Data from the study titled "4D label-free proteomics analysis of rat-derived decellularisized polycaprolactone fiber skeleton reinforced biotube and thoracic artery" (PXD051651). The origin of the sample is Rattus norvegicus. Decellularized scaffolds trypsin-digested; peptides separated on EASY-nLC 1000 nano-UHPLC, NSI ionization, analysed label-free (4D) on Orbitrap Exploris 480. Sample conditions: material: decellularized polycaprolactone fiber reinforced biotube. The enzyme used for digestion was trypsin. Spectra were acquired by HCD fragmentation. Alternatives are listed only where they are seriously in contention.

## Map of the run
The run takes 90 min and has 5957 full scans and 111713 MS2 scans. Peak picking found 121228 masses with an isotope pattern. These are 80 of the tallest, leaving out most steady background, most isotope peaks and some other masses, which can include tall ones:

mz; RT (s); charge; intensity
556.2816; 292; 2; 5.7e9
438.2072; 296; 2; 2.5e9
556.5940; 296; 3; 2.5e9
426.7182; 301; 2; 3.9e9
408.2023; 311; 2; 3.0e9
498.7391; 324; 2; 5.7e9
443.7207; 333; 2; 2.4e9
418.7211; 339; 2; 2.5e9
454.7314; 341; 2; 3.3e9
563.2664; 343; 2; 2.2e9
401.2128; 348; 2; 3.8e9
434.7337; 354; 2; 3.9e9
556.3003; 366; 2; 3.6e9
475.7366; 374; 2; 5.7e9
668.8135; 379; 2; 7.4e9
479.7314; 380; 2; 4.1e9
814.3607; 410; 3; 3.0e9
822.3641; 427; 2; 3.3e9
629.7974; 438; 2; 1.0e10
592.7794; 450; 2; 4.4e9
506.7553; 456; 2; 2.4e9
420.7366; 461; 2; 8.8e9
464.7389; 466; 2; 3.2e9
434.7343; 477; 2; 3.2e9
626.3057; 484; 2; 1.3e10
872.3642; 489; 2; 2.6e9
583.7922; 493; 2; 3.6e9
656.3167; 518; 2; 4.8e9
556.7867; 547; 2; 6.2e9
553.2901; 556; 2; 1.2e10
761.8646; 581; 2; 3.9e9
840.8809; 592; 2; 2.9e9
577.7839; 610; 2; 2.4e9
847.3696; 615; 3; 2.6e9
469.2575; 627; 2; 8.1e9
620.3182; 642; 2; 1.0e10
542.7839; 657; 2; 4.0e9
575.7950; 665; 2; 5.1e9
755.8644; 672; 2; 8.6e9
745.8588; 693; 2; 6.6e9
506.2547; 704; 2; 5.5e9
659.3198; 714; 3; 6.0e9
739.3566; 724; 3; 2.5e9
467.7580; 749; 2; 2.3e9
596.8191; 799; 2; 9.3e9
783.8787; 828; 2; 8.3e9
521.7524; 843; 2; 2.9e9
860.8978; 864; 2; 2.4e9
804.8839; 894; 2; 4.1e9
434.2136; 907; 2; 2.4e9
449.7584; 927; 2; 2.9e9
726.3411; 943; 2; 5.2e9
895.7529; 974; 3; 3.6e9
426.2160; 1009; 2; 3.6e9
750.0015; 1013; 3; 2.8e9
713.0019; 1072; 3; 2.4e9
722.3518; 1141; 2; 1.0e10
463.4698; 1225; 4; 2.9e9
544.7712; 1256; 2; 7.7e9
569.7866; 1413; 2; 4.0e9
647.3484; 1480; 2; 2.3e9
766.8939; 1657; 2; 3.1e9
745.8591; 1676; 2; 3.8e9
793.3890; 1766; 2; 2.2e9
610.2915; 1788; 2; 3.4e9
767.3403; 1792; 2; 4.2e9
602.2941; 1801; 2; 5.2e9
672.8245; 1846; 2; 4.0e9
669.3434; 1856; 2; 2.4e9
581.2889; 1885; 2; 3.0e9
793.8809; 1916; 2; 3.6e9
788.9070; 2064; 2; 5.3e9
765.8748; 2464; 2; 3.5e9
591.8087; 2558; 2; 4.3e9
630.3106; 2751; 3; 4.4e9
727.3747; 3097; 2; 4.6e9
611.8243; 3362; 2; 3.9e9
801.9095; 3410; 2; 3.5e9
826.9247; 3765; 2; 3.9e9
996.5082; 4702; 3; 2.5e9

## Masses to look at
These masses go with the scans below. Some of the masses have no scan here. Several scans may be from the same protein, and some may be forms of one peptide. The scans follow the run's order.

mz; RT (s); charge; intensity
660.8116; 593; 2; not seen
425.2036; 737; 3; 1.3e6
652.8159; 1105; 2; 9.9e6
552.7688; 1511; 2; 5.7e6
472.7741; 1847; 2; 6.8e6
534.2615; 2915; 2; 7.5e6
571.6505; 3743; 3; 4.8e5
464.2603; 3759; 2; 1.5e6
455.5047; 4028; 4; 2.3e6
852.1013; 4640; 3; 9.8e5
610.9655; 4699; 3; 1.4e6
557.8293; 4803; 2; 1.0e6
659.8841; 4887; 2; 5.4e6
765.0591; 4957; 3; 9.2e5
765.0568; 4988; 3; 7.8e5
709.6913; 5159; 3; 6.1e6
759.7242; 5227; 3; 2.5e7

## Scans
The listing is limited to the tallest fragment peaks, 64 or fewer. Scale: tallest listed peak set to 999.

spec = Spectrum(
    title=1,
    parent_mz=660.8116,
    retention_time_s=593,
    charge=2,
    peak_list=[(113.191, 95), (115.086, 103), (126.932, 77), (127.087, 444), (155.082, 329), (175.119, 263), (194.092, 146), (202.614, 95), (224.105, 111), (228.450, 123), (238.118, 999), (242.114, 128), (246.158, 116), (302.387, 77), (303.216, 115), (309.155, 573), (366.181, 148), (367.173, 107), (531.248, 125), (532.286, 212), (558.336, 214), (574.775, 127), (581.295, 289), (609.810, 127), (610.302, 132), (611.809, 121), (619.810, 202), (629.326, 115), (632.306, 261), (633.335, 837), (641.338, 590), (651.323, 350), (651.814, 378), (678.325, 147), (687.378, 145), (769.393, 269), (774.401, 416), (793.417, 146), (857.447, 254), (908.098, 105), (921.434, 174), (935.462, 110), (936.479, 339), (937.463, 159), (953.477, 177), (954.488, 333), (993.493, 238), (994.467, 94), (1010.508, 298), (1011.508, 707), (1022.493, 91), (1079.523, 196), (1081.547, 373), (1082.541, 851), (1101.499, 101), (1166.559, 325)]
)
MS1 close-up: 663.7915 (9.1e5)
Assigned peaks: 175.119 is y1; 246.158 is y2; 558.336 is y5; 687.378 is y6; 774.401 is y7; 921.434 is y8; 1022.493 is y9; 1079.523 is y10; 1166.559 is y11; 632.306 is y12^2+; 155.082 is b2; 242.114 is b3; 857.447 is y8-CH4SO; 531.248 is y10-H2O^2+; 574.775 is y11-H2O^2+; 224.105 is b3-H2O; 127.087 is a2; 651.814 is parent-H2O^2+
Sequences that fit: {"GPSGTM[Oxidation]SEAQLAR": 0.99}
Source protein: Myoferlin (Myof, A0ABK0LPZ8)

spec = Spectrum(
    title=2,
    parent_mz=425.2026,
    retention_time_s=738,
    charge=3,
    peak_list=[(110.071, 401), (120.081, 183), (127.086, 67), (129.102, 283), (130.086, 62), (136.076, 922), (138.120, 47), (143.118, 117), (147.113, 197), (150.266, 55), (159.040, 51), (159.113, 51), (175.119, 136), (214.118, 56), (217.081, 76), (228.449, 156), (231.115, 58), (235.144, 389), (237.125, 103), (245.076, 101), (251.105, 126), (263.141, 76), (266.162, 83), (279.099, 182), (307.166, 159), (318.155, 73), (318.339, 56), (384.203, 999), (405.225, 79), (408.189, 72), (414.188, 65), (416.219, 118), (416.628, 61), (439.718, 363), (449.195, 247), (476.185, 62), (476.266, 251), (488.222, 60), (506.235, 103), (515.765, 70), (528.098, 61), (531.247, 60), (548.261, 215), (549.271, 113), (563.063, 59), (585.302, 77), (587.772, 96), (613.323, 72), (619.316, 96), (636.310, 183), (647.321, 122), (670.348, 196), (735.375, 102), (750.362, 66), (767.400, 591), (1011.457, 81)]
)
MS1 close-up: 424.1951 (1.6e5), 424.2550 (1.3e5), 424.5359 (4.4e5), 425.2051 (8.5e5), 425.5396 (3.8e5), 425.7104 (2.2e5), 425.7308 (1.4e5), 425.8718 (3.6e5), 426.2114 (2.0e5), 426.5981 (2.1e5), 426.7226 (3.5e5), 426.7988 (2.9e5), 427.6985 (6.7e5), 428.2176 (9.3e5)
Assigned peaks: 175.119 is y1; 405.225 is y3; 476.266 is y4; 613.323 is y5; 307.166 is y5^2+; 670.348 is y6; 767.400 is y7; 384.203 is y7^2+; 1011.457 is y9; 506.235 is y9^2+; 587.772 is y10^2+; 263.141 is b2; 750.362 is y7-NH3; 439.718 is y8-H2O^2+; 235.144 is a2; 217.081 is int(DE-CO); 231.115 is int(VM); 245.076 is int(DE); 251.105 is int(YD-CO); 279.099 is int(YD); 110.071 is imm(H); 136.076 is imm(Y)
Sequences that fit: {"VYDEPGHAVMR": 0.99}
Source protein: Myoferlin (Myof, A0ABK0LPZ8)

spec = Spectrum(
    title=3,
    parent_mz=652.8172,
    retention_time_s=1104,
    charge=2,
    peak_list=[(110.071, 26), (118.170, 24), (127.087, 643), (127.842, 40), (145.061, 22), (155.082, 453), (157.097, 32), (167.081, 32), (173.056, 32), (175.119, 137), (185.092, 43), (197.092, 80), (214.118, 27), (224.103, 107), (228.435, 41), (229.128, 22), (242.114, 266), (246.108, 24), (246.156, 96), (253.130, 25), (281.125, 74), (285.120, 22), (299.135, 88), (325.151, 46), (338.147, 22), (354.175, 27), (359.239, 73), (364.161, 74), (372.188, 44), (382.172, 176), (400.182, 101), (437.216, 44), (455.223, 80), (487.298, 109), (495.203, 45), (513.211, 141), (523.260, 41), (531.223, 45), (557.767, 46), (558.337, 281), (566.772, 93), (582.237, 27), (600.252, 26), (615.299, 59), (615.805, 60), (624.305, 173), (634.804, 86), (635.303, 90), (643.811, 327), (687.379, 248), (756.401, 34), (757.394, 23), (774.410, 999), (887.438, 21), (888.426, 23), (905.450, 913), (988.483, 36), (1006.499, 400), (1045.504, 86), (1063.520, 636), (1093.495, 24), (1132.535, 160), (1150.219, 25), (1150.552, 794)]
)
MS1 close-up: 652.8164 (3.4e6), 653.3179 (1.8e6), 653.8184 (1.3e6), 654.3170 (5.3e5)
Relative to scan 1, this peptide measures about 15.99 Da lighter. Recurring here: scan 1's b2, b3, y1, y2, y5, y6 and y7. Moved by the same mass, divided by the ion's charge: scan 1's y8 to 905.450, y9 to 1006.499, y10 to 1063.520, y11 to 1150.552, y12^2+ to 624.305.
Assigned peaks: 175.119 is y1; 246.156 is y2; 359.239 is y3; 487.298 is y4; 558.337 is y5; 687.379 is y6; 774.410 is y7; 905.450 is y8; 1006.499 is y9; 1063.520 is y10; 1150.552 is y11; 624.305 is y12^2+; 155.082 is b2; 242.114 is b3; 299.135 is b4; 400.182 is b5; 531.223 is b6; 229.128 is y2-NH3; 756.401 is y7-H2O; 887.438 is y8-H2O; 888.426 is y8-NH3; 988.483 is y9-H2O; 1045.504 is y10-H2O; 523.260 is y10-H2O^2+; 1132.535 is y11-H2O; 566.772 is y11-H2O^2+; 615.299 is y12-H2O^2+; 224.103 is b3-H2O; 281.125 is b4-H2O; 382.172 is b5-H2O; 513.211 is b6-H2O; 127.087 is a2; 214.118 is a3; 372.188 is a5; 643.811 is parent-H2O^2+; 145.061 is int(SG); 157.097 is int(PS-CO); 167.081 is int(PS-H2O); 185.092 is int(PS); 246.108 is int(SGT); 615.805 is y12-H2O^2+ isotope
Sequences that fit: {"GPSGTMSEAQLAR": 0.99}
Source protein: Myoferlin (Myof, A0ABK0LPZ8)

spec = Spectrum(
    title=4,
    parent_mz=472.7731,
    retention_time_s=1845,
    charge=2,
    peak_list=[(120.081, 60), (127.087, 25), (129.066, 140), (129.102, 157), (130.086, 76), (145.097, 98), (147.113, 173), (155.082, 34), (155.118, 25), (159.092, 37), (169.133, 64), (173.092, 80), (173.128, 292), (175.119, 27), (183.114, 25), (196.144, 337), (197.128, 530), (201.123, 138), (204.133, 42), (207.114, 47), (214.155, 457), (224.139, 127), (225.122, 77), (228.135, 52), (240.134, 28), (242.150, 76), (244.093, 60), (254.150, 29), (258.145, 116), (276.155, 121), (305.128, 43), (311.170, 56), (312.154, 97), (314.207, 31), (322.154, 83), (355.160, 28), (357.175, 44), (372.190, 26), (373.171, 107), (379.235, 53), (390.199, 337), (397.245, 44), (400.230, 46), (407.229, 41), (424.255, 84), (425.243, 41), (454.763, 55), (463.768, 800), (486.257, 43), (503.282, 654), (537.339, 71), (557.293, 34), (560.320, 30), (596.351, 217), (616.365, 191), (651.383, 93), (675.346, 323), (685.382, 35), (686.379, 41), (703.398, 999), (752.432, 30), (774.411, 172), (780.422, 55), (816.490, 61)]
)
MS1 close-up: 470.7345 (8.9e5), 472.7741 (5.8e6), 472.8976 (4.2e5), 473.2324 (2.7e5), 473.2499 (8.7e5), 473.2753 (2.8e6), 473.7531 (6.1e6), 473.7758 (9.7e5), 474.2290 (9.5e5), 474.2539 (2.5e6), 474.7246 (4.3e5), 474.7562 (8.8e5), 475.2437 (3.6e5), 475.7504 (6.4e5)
Assigned peaks: 147.113 is y1; 276.155 is y2; 390.199 is y3; 503.282 is y4; 616.365 is y5; 703.398 is y6; 242.150 is b2; 129.102 is y1-H2O; 130.086 is y1-NH3; 258.145 is y2-H2O; 372.190 is y3-H2O; 373.171 is y3-NH3; 486.257 is y4-NH3; 685.382 is y6-H2O; 400.230 is y7-NH3^2+; 224.139 is b2-H2O; 225.122 is b2-NH3; 311.170 is b3-H2O; 312.154 is b3-NH3; 424.255 is b4-H2O; 425.243 is b4-NH3; 537.339 is b5-H2O; 651.383 is b6-H2O; 780.422 is b7-H2O; 214.155 is a2; 463.768 is parent-H2O^2+; 173.128 is int(IS-CO); 183.114 is int(IS-H2O); 201.123 is int(IS); 228.135 is int(LN); 244.093 is int(NE); 314.207 is int(ISL); 357.175 is int(LNE)
Sequences that fit: {"QISLLNEK": 0.99}
Source protein: Myoferlin (Myof, A0ABK0LPZ8)

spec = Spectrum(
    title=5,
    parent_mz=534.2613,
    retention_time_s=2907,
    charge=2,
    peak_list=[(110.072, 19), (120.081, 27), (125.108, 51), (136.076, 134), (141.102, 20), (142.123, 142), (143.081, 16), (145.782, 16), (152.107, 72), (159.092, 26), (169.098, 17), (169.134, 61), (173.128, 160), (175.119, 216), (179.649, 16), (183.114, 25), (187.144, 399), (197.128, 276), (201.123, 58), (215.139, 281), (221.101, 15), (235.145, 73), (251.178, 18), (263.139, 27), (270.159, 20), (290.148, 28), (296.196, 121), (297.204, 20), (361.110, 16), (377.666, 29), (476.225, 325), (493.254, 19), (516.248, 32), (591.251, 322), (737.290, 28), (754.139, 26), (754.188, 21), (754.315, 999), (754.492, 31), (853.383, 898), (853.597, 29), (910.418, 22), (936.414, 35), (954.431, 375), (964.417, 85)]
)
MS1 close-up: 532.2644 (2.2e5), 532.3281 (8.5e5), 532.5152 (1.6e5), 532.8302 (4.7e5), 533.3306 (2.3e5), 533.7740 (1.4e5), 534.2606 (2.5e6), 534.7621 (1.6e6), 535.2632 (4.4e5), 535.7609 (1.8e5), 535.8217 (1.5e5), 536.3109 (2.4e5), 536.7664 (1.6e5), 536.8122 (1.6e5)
Assigned peaks: 175.119 is y1; 290.148 is y2; 476.225 is y3; 591.251 is y4; 754.315 is y5; 853.383 is y6; 954.431 is y7; 215.139 is b2; 737.290 is y5-NH3; 936.414 is y7-H2O; 197.128 is b2-H2O; 296.196 is b3-H2O; 187.144 is a2; 173.128 is int(TV-CO); 183.114 is int(TV-H2O); 201.123 is int(TV); 235.145 is int(VY-CO); 263.139 is int(VY); 136.076 is imm(Y); 159.092 is imm(W)
Sequences that fit: {"LTVYDWDR": 0.99}
Source protein: Myoferlin (Myof, A0ABK0LPZ8)

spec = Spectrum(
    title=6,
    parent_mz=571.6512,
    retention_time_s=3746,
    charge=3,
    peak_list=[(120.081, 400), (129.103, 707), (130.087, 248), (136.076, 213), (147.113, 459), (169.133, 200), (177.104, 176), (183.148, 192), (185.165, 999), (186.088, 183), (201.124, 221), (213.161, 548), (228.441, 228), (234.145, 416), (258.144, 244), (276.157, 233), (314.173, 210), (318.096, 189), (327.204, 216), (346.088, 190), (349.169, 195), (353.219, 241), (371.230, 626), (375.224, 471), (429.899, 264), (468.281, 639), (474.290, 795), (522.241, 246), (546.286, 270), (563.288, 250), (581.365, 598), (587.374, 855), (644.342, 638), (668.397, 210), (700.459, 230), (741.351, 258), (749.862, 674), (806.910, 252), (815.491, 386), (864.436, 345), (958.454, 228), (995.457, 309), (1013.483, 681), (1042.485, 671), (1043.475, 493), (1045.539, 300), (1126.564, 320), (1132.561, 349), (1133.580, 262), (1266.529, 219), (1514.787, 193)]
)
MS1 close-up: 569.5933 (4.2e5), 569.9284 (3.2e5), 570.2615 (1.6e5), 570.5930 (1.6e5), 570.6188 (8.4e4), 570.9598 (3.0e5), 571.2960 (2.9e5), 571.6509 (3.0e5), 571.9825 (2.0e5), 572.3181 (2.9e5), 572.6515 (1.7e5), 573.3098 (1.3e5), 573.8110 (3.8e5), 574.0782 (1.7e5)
Assigned peaks: 147.113 is y1; 276.157 is y2; 375.224 is y3; 474.290 is y4; 587.374 is y5; 700.459 is y6; 815.491 is y7; 1045.539 is y9; 371.230 is b3; 468.281 is b4; 581.365 is b5; 668.397 is b6; 1013.483 is b9; 1126.564 is b10; 129.103 is y1-H2O; 130.087 is y1-NH3; 258.144 is y2-H2O; 353.219 is b3-H2O; 995.457 is b9-H2O; 185.165 is int(LV-CO); 201.124 is int(IS); 213.161 is int(LV); 318.096 is int(SN[Deamidated]D); 346.088 is int(N[Deamidated]DD)
Sequences that fit: {"KLEPISN[Deamidated]DDLLVVEK": 0.95}
Source protein: Myoferlin (Myof, A0ABK0LPZ8)

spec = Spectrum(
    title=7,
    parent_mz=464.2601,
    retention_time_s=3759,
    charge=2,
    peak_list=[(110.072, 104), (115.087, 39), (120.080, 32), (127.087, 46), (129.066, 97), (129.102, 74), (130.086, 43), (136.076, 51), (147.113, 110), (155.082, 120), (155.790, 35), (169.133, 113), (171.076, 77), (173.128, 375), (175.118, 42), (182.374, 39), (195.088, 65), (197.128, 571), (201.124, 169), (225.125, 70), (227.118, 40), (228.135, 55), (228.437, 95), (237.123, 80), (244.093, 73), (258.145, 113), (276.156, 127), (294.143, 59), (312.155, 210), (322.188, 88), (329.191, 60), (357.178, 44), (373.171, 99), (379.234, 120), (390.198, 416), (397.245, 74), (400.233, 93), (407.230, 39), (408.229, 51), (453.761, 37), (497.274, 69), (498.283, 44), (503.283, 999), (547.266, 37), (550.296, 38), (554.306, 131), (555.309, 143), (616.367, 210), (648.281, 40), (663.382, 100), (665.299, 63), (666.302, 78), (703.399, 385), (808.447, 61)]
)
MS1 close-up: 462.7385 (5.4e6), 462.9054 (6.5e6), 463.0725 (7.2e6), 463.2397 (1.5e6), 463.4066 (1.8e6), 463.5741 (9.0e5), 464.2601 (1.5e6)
Against scan 4, the neutral mass is about 17.03 Da lighter. The peaks in common include that scan's y1, y2, y3, y4, y5 and y6. Shifted by that mass: scan 4's b2 to 225.125.
Assigned peaks: 147.113 is y1; 276.156 is y2; 390.198 is y3; 503.283 is y4; 616.367 is y5; 703.399 is y6; 225.125 is b2; 312.155 is b3; 129.102 is y1-H2O; 130.086 is y1-NH3; 258.145 is y2-H2O; 373.171 is y3-NH3; 400.233 is y7-NH3^2+; 294.143 is b3-H2O; 407.230 is b4-H2O; 197.128 is a2; 173.128 is int(IS-CO); 201.124 is int(IS); 228.135 is int(LN); 244.093 is int(NE); 357.178 is int(LNE)
Sequences that fit: {"[Gln->pyro-Glu]-QISLLNEK": 0.99}
Source protein: Myoferlin (Myof, A0ABK0LPZ8)

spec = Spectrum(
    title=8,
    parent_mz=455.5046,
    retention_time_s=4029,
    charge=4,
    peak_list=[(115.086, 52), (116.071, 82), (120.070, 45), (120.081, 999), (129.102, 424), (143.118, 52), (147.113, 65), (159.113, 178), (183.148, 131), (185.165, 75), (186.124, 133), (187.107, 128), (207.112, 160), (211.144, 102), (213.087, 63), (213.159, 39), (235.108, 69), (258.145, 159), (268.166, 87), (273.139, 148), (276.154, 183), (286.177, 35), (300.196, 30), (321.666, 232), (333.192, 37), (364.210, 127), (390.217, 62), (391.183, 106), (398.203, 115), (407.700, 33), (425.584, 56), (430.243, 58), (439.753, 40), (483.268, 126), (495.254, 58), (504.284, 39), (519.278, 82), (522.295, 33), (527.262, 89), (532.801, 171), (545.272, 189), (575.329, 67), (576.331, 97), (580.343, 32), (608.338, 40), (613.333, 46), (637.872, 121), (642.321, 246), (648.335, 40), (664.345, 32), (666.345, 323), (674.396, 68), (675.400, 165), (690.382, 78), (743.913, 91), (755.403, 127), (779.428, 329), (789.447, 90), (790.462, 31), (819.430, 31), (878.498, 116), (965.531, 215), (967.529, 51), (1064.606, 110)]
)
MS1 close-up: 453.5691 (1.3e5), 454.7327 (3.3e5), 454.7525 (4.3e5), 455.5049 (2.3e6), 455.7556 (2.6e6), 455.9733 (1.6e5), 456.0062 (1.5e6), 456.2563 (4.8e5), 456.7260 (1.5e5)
Assigned peaks: 147.113 is y1; 276.154 is y2; 391.183 is y3; 519.278 is y4; 666.345 is y5; 779.428 is y6; 390.217 is y6^2+; 878.498 is y7; 439.753 is y7^2+; 965.531 is y8; 483.268 is y8^2+; 1064.606 is y9; 532.801 is y9^2+; 637.872 is y11^2+; 425.584 is y11^3+; 743.913 is y13^2+; 333.192 is b3; 430.243 is b4; 545.272 is b5; 273.139 is b5^2+; 642.321 is b6; 321.666 is b6^2+; 755.403 is b7; 129.102 is y1-H2O; 258.145 is y2-H2O; 648.335 is y5-H2O; 580.343 is y10-H2O^2+; 207.112 is b4-NH3^2+; 527.262 is b5-H2O; 159.113 is int(VS-CO); 183.148 is int(PI-CO); 185.165 is int(IV-CO); 186.124 is int(GK); 187.107 is int(VS); 211.144 is int(PI); 213.087 is int(PD); 213.159 is int(IV); 268.166 is int(VSV-H2O); 286.177 is int(VSV); 398.203 is int(GKPD); 504.284 is int(IFKD); 522.295 is int(PDPIV); 120.081 is imm(F)
Sequences that fit: {"FGKPDPIVSVIFKDEK": 0.99}
Source protein: Myoferlin (Myof, A0ABK0LPZ8)

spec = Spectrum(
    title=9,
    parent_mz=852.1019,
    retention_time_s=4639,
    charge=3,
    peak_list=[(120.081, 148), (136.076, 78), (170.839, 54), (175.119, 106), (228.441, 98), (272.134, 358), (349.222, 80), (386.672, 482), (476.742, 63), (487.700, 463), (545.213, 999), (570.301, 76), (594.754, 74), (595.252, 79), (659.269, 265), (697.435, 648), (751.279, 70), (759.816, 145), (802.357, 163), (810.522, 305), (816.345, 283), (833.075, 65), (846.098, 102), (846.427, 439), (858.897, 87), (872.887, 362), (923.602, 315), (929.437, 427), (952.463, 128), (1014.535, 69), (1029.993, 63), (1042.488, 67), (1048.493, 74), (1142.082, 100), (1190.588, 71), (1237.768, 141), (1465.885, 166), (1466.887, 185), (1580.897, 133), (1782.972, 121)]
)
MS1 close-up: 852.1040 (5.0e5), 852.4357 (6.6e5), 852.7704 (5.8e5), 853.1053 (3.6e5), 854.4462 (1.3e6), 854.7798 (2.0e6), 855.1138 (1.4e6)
Assigned peaks: 175.119 is y1; 697.435 is y7; 349.222 is y7^2+; 810.522 is y8; 923.602 is y9; 1237.768 is y12; 1465.885 is y14; 1580.897 is y15; 1782.972 is y17; 1142.082 is y21^2+; 272.134 is b2; 386.672 is b6^2+; 487.700 is b8^2+; 545.213 is b9^2+; 594.754 is b10^2+; 659.269 is b11^2+; 759.816 is b13^2+; 816.345 is b14^2+; 872.887 is b15^2+; 929.437 is b16^2+; 1190.588 is b22^2+; 846.098 is parent-H2O^3+; 846.427 is parent-NH3^3+; 595.252 is b10^2+ isotope; 1466.887 is y14 isotope
Sequences that fit: {"RDRDNDSDDVESNLLLPAGIALR": 0.99}
Source protein: Myoferlin (Myof, A0ABK0LPZ8)

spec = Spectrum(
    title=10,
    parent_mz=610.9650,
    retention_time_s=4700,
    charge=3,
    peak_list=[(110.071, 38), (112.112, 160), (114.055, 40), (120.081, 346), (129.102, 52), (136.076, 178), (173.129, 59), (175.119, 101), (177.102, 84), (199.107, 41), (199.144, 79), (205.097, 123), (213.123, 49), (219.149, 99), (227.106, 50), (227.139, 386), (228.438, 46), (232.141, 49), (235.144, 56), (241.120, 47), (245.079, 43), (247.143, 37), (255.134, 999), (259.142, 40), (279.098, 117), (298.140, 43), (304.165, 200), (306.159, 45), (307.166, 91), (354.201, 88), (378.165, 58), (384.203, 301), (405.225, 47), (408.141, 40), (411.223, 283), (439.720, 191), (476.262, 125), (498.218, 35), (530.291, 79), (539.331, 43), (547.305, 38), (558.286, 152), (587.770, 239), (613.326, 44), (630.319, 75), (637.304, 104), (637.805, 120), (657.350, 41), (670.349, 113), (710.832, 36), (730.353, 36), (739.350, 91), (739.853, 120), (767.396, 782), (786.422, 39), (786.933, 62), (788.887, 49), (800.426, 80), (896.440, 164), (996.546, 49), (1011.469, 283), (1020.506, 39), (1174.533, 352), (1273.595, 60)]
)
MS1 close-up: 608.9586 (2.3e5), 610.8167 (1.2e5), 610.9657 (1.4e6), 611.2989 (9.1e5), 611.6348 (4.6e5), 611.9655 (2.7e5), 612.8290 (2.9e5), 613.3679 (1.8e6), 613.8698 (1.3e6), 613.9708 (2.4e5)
Against scan 2, this peptide measures about 557.29 Da heavier. Recurring here: that scan's y4, y5, y5^2+, y6, y7, y7^2+, y9 and y10^2+.
Assigned peaks: 175.119 is y1; 306.159 is y2; 405.225 is y3; 476.262 is y4; 613.326 is y5; 307.166 is y5^2+; 670.349 is y6; 767.396 is y7; 384.203 is y7^2+; 896.440 is y8; 1011.469 is y9; 1174.533 is y10; 587.770 is y10^2+; 1273.595 is y11; 637.304 is y11^2+; 710.832 is y12^2+; 739.350 is y13^2+; 788.887 is y14^2+; 255.134 is b2; 354.201 is b3; 411.223 is b4; 558.286 is b5; 657.350 is b6; 439.720 is y8-H2O^2+; 730.353 is y13-H2O^2+; 112.112 is a1; 227.139 is a2; 177.102 is int(GF-CO); 205.097 is int(GF); 219.149 is int(FV-CO); 247.143 is int(FV); 279.098 is int(YD); 304.165 is int(VGF); 378.165 is int(VYD); 408.141 is int(YDE); 110.071 is imm(H); 120.081 is imm(F); 136.076 is imm(Y); 637.805 is y11^2+ isotope; 739.853 is y13^2+ isotope
Sequences that fit: {"[Delta:H(2)C(2)]-IDVGFVYDEPGHAVMR": 0.85}
Source protein: Myoferlin (Myof, A0ABK0LPZ8)

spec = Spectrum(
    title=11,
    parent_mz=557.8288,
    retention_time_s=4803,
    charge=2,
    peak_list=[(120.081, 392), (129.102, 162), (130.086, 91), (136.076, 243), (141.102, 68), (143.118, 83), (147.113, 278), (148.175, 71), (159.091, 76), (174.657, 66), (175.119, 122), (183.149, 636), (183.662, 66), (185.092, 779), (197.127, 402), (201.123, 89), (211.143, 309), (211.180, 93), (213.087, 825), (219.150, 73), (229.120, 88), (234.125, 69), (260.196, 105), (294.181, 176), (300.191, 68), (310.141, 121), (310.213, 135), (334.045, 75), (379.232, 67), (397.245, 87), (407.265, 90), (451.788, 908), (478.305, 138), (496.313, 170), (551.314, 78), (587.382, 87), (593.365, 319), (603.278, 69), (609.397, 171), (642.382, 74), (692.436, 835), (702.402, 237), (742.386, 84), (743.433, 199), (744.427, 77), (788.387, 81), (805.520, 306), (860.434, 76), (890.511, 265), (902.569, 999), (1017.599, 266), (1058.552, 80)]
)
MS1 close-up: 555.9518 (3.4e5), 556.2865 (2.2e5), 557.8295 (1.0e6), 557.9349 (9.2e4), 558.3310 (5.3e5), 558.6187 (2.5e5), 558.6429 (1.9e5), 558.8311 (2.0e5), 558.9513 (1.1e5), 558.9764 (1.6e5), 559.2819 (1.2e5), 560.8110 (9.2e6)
Assigned peaks: 147.113 is y1; 294.181 is y2; 407.265 is y3; 593.365 is y5; 692.436 is y6; 805.520 is y7; 902.569 is y8; 451.788 is y8^2+; 1017.599 is y9; 213.087 is b2; 310.141 is b3; 129.102 is y1-H2O; 130.086 is y1-NH3; 185.092 is a2; 183.149 is int(PI-CO); 211.143 is int(PI); 300.191 is int(IVS); 310.213 is int(PIV); 397.245 is int(PIVS); 496.313 is int(PIVSV); 609.397 is int(PIVSVI); 120.081 is imm(F)
Sequences that fit: {"PDPIVSVIFK": 0.99}
Source protein: Myoferlin (Myof, A0ABK0LPZ8)

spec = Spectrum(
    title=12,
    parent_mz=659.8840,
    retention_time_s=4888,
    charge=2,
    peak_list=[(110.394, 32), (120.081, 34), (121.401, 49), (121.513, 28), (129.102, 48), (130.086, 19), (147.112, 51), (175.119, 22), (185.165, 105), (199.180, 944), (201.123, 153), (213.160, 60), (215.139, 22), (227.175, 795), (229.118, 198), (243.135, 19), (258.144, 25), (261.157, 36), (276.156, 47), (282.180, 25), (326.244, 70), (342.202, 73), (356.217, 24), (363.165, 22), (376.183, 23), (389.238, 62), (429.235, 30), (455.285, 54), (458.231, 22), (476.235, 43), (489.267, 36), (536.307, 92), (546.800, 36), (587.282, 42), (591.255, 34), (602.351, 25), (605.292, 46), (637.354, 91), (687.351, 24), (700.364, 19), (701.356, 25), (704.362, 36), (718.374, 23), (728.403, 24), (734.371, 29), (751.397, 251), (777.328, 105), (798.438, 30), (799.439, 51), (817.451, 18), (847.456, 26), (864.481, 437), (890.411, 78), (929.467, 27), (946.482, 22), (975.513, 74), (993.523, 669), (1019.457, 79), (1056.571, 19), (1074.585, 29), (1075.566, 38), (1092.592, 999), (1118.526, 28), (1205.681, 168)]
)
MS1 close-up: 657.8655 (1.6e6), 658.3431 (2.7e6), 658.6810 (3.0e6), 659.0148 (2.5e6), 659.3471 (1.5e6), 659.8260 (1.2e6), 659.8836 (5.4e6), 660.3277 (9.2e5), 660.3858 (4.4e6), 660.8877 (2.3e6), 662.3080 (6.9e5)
Assigned peaks: 147.112 is y1; 276.156 is y2; 389.238 is y3; 536.307 is y4; 637.354 is y5; 751.397 is y6; 864.481 is y7; 993.523 is y8; 1092.592 is y9; 546.800 is y9^2+; 1205.681 is y10; 227.175 is b2; 326.244 is b3; 455.285 is b4; 129.102 is y1-H2O; 130.086 is y1-NH3; 258.144 is y2-H2O; 734.371 is y6-NH3; 847.456 is y7-NH3; 975.513 is y8-H2O; 1074.585 is y9-H2O; 1075.566 is y9-NH3; 199.180 is a2; 185.165 is int(LV-CO); 201.123 is int(VE-CO); 213.160 is int(LV); 215.139 is int(EL-CO); 229.118 is int(VE); 243.135 is int(EL); 342.202 is int(LVE); 363.165 is int(NTF); 120.081 is imm(F)
Sequences that fit: {"ILVELNTFLEK": 0.99}
Source protein: Myoferlin (Myof, A0ABK0LPZ8)
Probable second peptide in the scan: KIEDLGAAMEEALILDNK/3 at m/z 658.35, with 261.157 is y2; 376.183 is y3; 489.267 is y4; 602.351 is y5; 798.438 is b8

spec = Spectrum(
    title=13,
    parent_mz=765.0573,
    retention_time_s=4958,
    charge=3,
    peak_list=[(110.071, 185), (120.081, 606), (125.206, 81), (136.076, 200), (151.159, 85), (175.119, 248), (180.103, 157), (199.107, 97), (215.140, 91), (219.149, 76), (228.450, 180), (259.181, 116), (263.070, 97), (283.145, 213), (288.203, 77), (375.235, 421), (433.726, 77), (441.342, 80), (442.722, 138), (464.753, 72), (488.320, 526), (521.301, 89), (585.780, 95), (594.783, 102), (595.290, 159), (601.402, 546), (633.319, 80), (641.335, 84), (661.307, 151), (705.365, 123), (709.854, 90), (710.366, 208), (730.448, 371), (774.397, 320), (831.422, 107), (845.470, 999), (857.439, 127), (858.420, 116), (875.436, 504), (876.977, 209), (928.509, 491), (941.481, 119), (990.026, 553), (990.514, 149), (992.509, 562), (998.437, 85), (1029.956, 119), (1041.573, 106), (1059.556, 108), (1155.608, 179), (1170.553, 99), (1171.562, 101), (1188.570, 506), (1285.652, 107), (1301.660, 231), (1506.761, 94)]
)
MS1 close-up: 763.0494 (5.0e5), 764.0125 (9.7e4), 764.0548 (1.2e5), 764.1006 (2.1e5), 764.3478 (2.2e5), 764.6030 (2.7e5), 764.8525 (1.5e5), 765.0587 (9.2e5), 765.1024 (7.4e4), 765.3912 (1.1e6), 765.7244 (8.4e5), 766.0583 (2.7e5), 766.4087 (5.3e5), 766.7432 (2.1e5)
Assigned peaks: 175.119 is y1; 288.203 is y2; 375.235 is y3; 488.320 is y4; 601.402 is y5; 730.448 is y6; 845.470 is y7; 992.509 is y8; 709.854 is y12^2+; 661.307 is b5; 774.397 is b6; 875.436 is b7; 1188.570 is b10; 594.783 is b10^2+; 1301.660 is b11; 928.509 is y8-CH4SO; 857.439 is b7-H2O; 858.420 is b7-NH3; 1170.553 is b10-H2O; 1171.562 is b10-NH3; 585.780 is b10-H2O^2+; 283.145 is a2; 633.319 is a5; 199.107 is int(TP); 215.140 is int(IT); 263.070 is int(M[Oxidation]D); 110.071 is imm(H); 120.081 is imm(F); 136.076 is imm(Y)
Sequences that fit: {"FYNVHITPSELM[Oxidation]DEIISIR": 0.99}
Source protein: Myoferlin (Myof, A0ABK0LPZ8)

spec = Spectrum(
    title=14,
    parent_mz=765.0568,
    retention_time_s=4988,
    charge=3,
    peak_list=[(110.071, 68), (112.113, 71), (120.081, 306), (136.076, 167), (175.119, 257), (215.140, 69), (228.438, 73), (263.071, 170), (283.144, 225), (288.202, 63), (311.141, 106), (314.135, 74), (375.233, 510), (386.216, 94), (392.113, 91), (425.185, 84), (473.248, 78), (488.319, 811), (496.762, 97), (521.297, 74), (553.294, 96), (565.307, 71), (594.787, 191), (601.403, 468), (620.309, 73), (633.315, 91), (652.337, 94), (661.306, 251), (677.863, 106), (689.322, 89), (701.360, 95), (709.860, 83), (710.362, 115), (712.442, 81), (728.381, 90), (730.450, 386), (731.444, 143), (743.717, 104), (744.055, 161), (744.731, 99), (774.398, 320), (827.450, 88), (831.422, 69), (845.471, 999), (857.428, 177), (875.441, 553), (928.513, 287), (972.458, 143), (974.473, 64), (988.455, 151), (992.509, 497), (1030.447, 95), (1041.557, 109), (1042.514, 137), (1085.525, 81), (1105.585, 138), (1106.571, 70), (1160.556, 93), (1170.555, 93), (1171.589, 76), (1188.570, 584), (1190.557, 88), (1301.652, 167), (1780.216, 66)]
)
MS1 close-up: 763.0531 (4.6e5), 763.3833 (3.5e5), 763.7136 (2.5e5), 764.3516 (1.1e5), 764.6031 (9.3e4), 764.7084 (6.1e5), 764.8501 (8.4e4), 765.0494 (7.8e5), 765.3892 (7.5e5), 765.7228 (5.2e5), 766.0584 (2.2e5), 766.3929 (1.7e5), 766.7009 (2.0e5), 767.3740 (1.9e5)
The same precursor as scan 13. Recurring here: that scan's y2, y3, y4, y5, y6, y7, y8 and y12^2+.
Assigned peaks: 175.119 is y1; 288.202 is y2; 375.233 is y3; 488.319 is y4; 601.403 is y5; 730.450 is y6; 845.471 is y7; 992.509 is y8; 496.762 is y8^2+; 1105.585 is y9; 553.294 is y9^2+; 709.860 is y12^2+; 311.141 is b2; 425.185 is b3; 661.306 is b5; 774.398 is b6; 875.441 is b7; 1188.570 is b10; 594.787 is b10^2+; 1301.652 is b11; 712.442 is y6-H2O; 827.450 is y7-H2O; 928.513 is y8-CH4SO; 521.297 is y9-CH4SO^2+; 652.337 is y11-H2O^2+; 677.863 is y12-CH4SO^2+; 701.360 is y12-NH3^2+; 857.428 is b7-H2O; 1042.514 is b9-NH3; 1170.555 is b10-H2O; 283.144 is a2; 633.315 is a5; 215.140 is int(IT); 263.071 is int(M[Oxidation]D); 314.135 is int(PSE); 392.113 is int(M[Oxidation]DE); 110.071 is imm(H); 120.081 is imm(F); 136.076 is imm(Y); 710.362 is y12^2+ isotope
Sequences that fit: {"FYNVHITPSELM[Oxidation]DEIISIR": 0.99}
Source protein: Myoferlin (Myof, A0ABK0LPZ8)

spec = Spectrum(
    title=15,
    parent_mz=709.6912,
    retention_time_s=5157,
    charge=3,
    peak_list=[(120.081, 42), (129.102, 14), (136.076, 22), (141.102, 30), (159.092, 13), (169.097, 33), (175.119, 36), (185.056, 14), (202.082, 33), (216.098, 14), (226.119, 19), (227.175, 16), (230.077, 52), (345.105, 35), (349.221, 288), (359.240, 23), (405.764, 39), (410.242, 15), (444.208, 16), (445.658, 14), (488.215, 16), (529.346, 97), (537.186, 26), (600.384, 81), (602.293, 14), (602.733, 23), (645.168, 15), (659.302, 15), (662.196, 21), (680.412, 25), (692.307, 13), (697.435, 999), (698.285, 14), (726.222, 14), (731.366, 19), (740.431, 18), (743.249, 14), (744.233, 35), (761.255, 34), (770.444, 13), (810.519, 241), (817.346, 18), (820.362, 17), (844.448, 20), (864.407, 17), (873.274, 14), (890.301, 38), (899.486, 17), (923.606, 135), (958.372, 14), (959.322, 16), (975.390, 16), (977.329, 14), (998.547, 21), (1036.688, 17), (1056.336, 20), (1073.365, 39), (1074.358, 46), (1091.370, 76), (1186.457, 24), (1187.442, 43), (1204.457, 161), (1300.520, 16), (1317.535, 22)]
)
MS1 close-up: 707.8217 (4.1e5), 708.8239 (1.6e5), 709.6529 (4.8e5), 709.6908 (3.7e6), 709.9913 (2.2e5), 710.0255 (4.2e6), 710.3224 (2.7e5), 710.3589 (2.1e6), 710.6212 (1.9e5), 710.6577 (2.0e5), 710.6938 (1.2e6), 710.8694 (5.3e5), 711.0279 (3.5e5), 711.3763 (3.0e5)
Compared with scan 9, the neutral mass is about 427.23 Da lighter. Recurring here: scan 9's y1, y7, y7^2+, y8 and y9.
Assigned peaks: 175.119 is y1; 359.240 is y3; 529.346 is y5; 600.384 is y6; 697.435 is y7; 349.221 is y7^2+; 810.519 is y8; 405.764 is y8^2+; 923.606 is y9; 1036.688 is y10; 230.077 is b2; 345.105 is b3; 662.196 is b6; 761.255 is b7; 890.301 is b8; 977.329 is b9; 1091.370 is b10; 1204.457 is b11; 1317.535 is b12; 680.412 is y7-NH3; 645.168 is b6-NH3; 743.249 is b7-H2O; 744.233 is b7-NH3; 873.274 is b8-NH3; 959.322 is b9-H2O; 1073.365 is b10-H2O; 1074.358 is b10-NH3; 1186.457 is b11-H2O; 1187.442 is b11-NH3; 1300.520 is b12-NH3; 202.082 is a2; 141.102 is int(PA-CO); 169.097 is int(PA); 226.119 is int(PAG); 227.175 is int(LL); 410.242 is int(PAGIA); 444.208 is int(ESNL)
Sequences that fit: {"DNDSDDVESNLLLPAGIALR": 0.99}
Source protein: Myoferlin (Myof, A0ABK0LPZ8)

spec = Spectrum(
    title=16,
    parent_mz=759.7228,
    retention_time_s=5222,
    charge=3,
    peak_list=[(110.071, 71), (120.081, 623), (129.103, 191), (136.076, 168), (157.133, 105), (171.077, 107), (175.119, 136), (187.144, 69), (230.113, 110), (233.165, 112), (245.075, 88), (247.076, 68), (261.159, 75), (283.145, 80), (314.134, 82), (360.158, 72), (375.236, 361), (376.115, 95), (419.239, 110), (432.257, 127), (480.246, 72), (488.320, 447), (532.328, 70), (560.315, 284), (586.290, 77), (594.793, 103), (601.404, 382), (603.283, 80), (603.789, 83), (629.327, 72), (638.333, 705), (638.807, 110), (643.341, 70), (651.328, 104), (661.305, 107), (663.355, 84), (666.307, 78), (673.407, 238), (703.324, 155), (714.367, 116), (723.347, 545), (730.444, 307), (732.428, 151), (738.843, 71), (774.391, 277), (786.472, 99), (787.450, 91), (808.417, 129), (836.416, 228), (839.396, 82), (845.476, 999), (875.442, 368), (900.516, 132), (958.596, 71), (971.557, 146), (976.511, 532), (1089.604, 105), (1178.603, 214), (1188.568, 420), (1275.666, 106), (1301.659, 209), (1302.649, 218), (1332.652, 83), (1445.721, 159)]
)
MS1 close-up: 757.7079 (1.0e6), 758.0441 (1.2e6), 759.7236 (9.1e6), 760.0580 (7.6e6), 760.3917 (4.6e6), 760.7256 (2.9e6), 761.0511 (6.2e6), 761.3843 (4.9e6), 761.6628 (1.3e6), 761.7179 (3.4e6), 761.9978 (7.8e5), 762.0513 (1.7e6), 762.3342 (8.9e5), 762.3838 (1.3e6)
Against scan 14, this peptide measures about 16.00 Da lighter. The peaks in common include scan 14's b10^2+, b11, y1, y3, y4, y5, y6 and y7. Shifted by that mass: scan 14's y8 to 976.511, y9 to 1089.604.
Assigned peaks: 175.119 is y1; 375.236 is y3; 488.320 is y4; 601.404 is y5; 730.444 is y6; 845.476 is y7; 976.511 is y8; 1089.604 is y9; 661.305 is b5; 774.391 is b6; 875.442 is b7; 1188.568 is b10; 594.793 is b10^2+; 1301.659 is b11; 651.328 is b11^2+; 480.246 is y8-NH3^2+; 283.145 is a2; 245.075 is int(DE); 247.076 is int(MD); 314.134 is int(PSE); 360.158 is int(LMD); 376.115 is int(MDE); 110.071 is imm(H); 120.081 is imm(F); 136.076 is imm(Y)
Sequences that fit: {"FYNVHITPSELMDEIISIR": 0.99}
Source protein: Myoferlin (Myof, A0ABK0LPZ8)

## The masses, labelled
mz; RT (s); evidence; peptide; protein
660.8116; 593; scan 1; GPSGTM[Oxidation]SEAQLAR; Myof
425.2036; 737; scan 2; VYDEPGHAVMR; Myof
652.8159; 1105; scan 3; GPSGTMSEAQLAR; Myof
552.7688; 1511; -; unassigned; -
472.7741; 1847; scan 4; QISLLNEK; Myof
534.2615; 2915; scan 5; LTVYDWDR; Myof
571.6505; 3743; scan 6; KLEPISN[Deamidated]DDLLVVEK; Myof
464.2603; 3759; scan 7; [Gln->pyro-Glu]-QISLLNEK; Myof
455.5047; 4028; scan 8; FGKPDPIVSVIFKDEK; Myof
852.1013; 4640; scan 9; RDRDNDSDDVESNLLLPAGIALR; Myof
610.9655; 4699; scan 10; [Delta:H(2)C(2)]-IDVGFVYDEPGHAVMR; Myof
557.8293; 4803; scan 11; PDPIVSVIFK; Myof
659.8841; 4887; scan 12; ILVELNTFLEK; Myof
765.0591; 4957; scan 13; FYNVHITPSELM[Oxidation]DEIISIR; Myof
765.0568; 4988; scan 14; FYNVHITPSELM[Oxidation]DEIISIR; Myof
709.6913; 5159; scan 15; DNDSDDVESNLLLPAGIALR; Myof
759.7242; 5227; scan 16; FYNVHITPSELMDEIISIR; Myof

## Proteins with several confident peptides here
- Scans 1, 2, 3, 4, 5, 6, 7, 8, 9, 10, 11, 12, 13, 14, 15 and 16: 12 peptides of Myoferlin (Myof, A0ABK0LPZ8). These scans cover residues 17-32, 103-110, 168-180, 246-264, 282-297, 334-356, 440-447, 537-547 and 553-567 of its 2080 residues.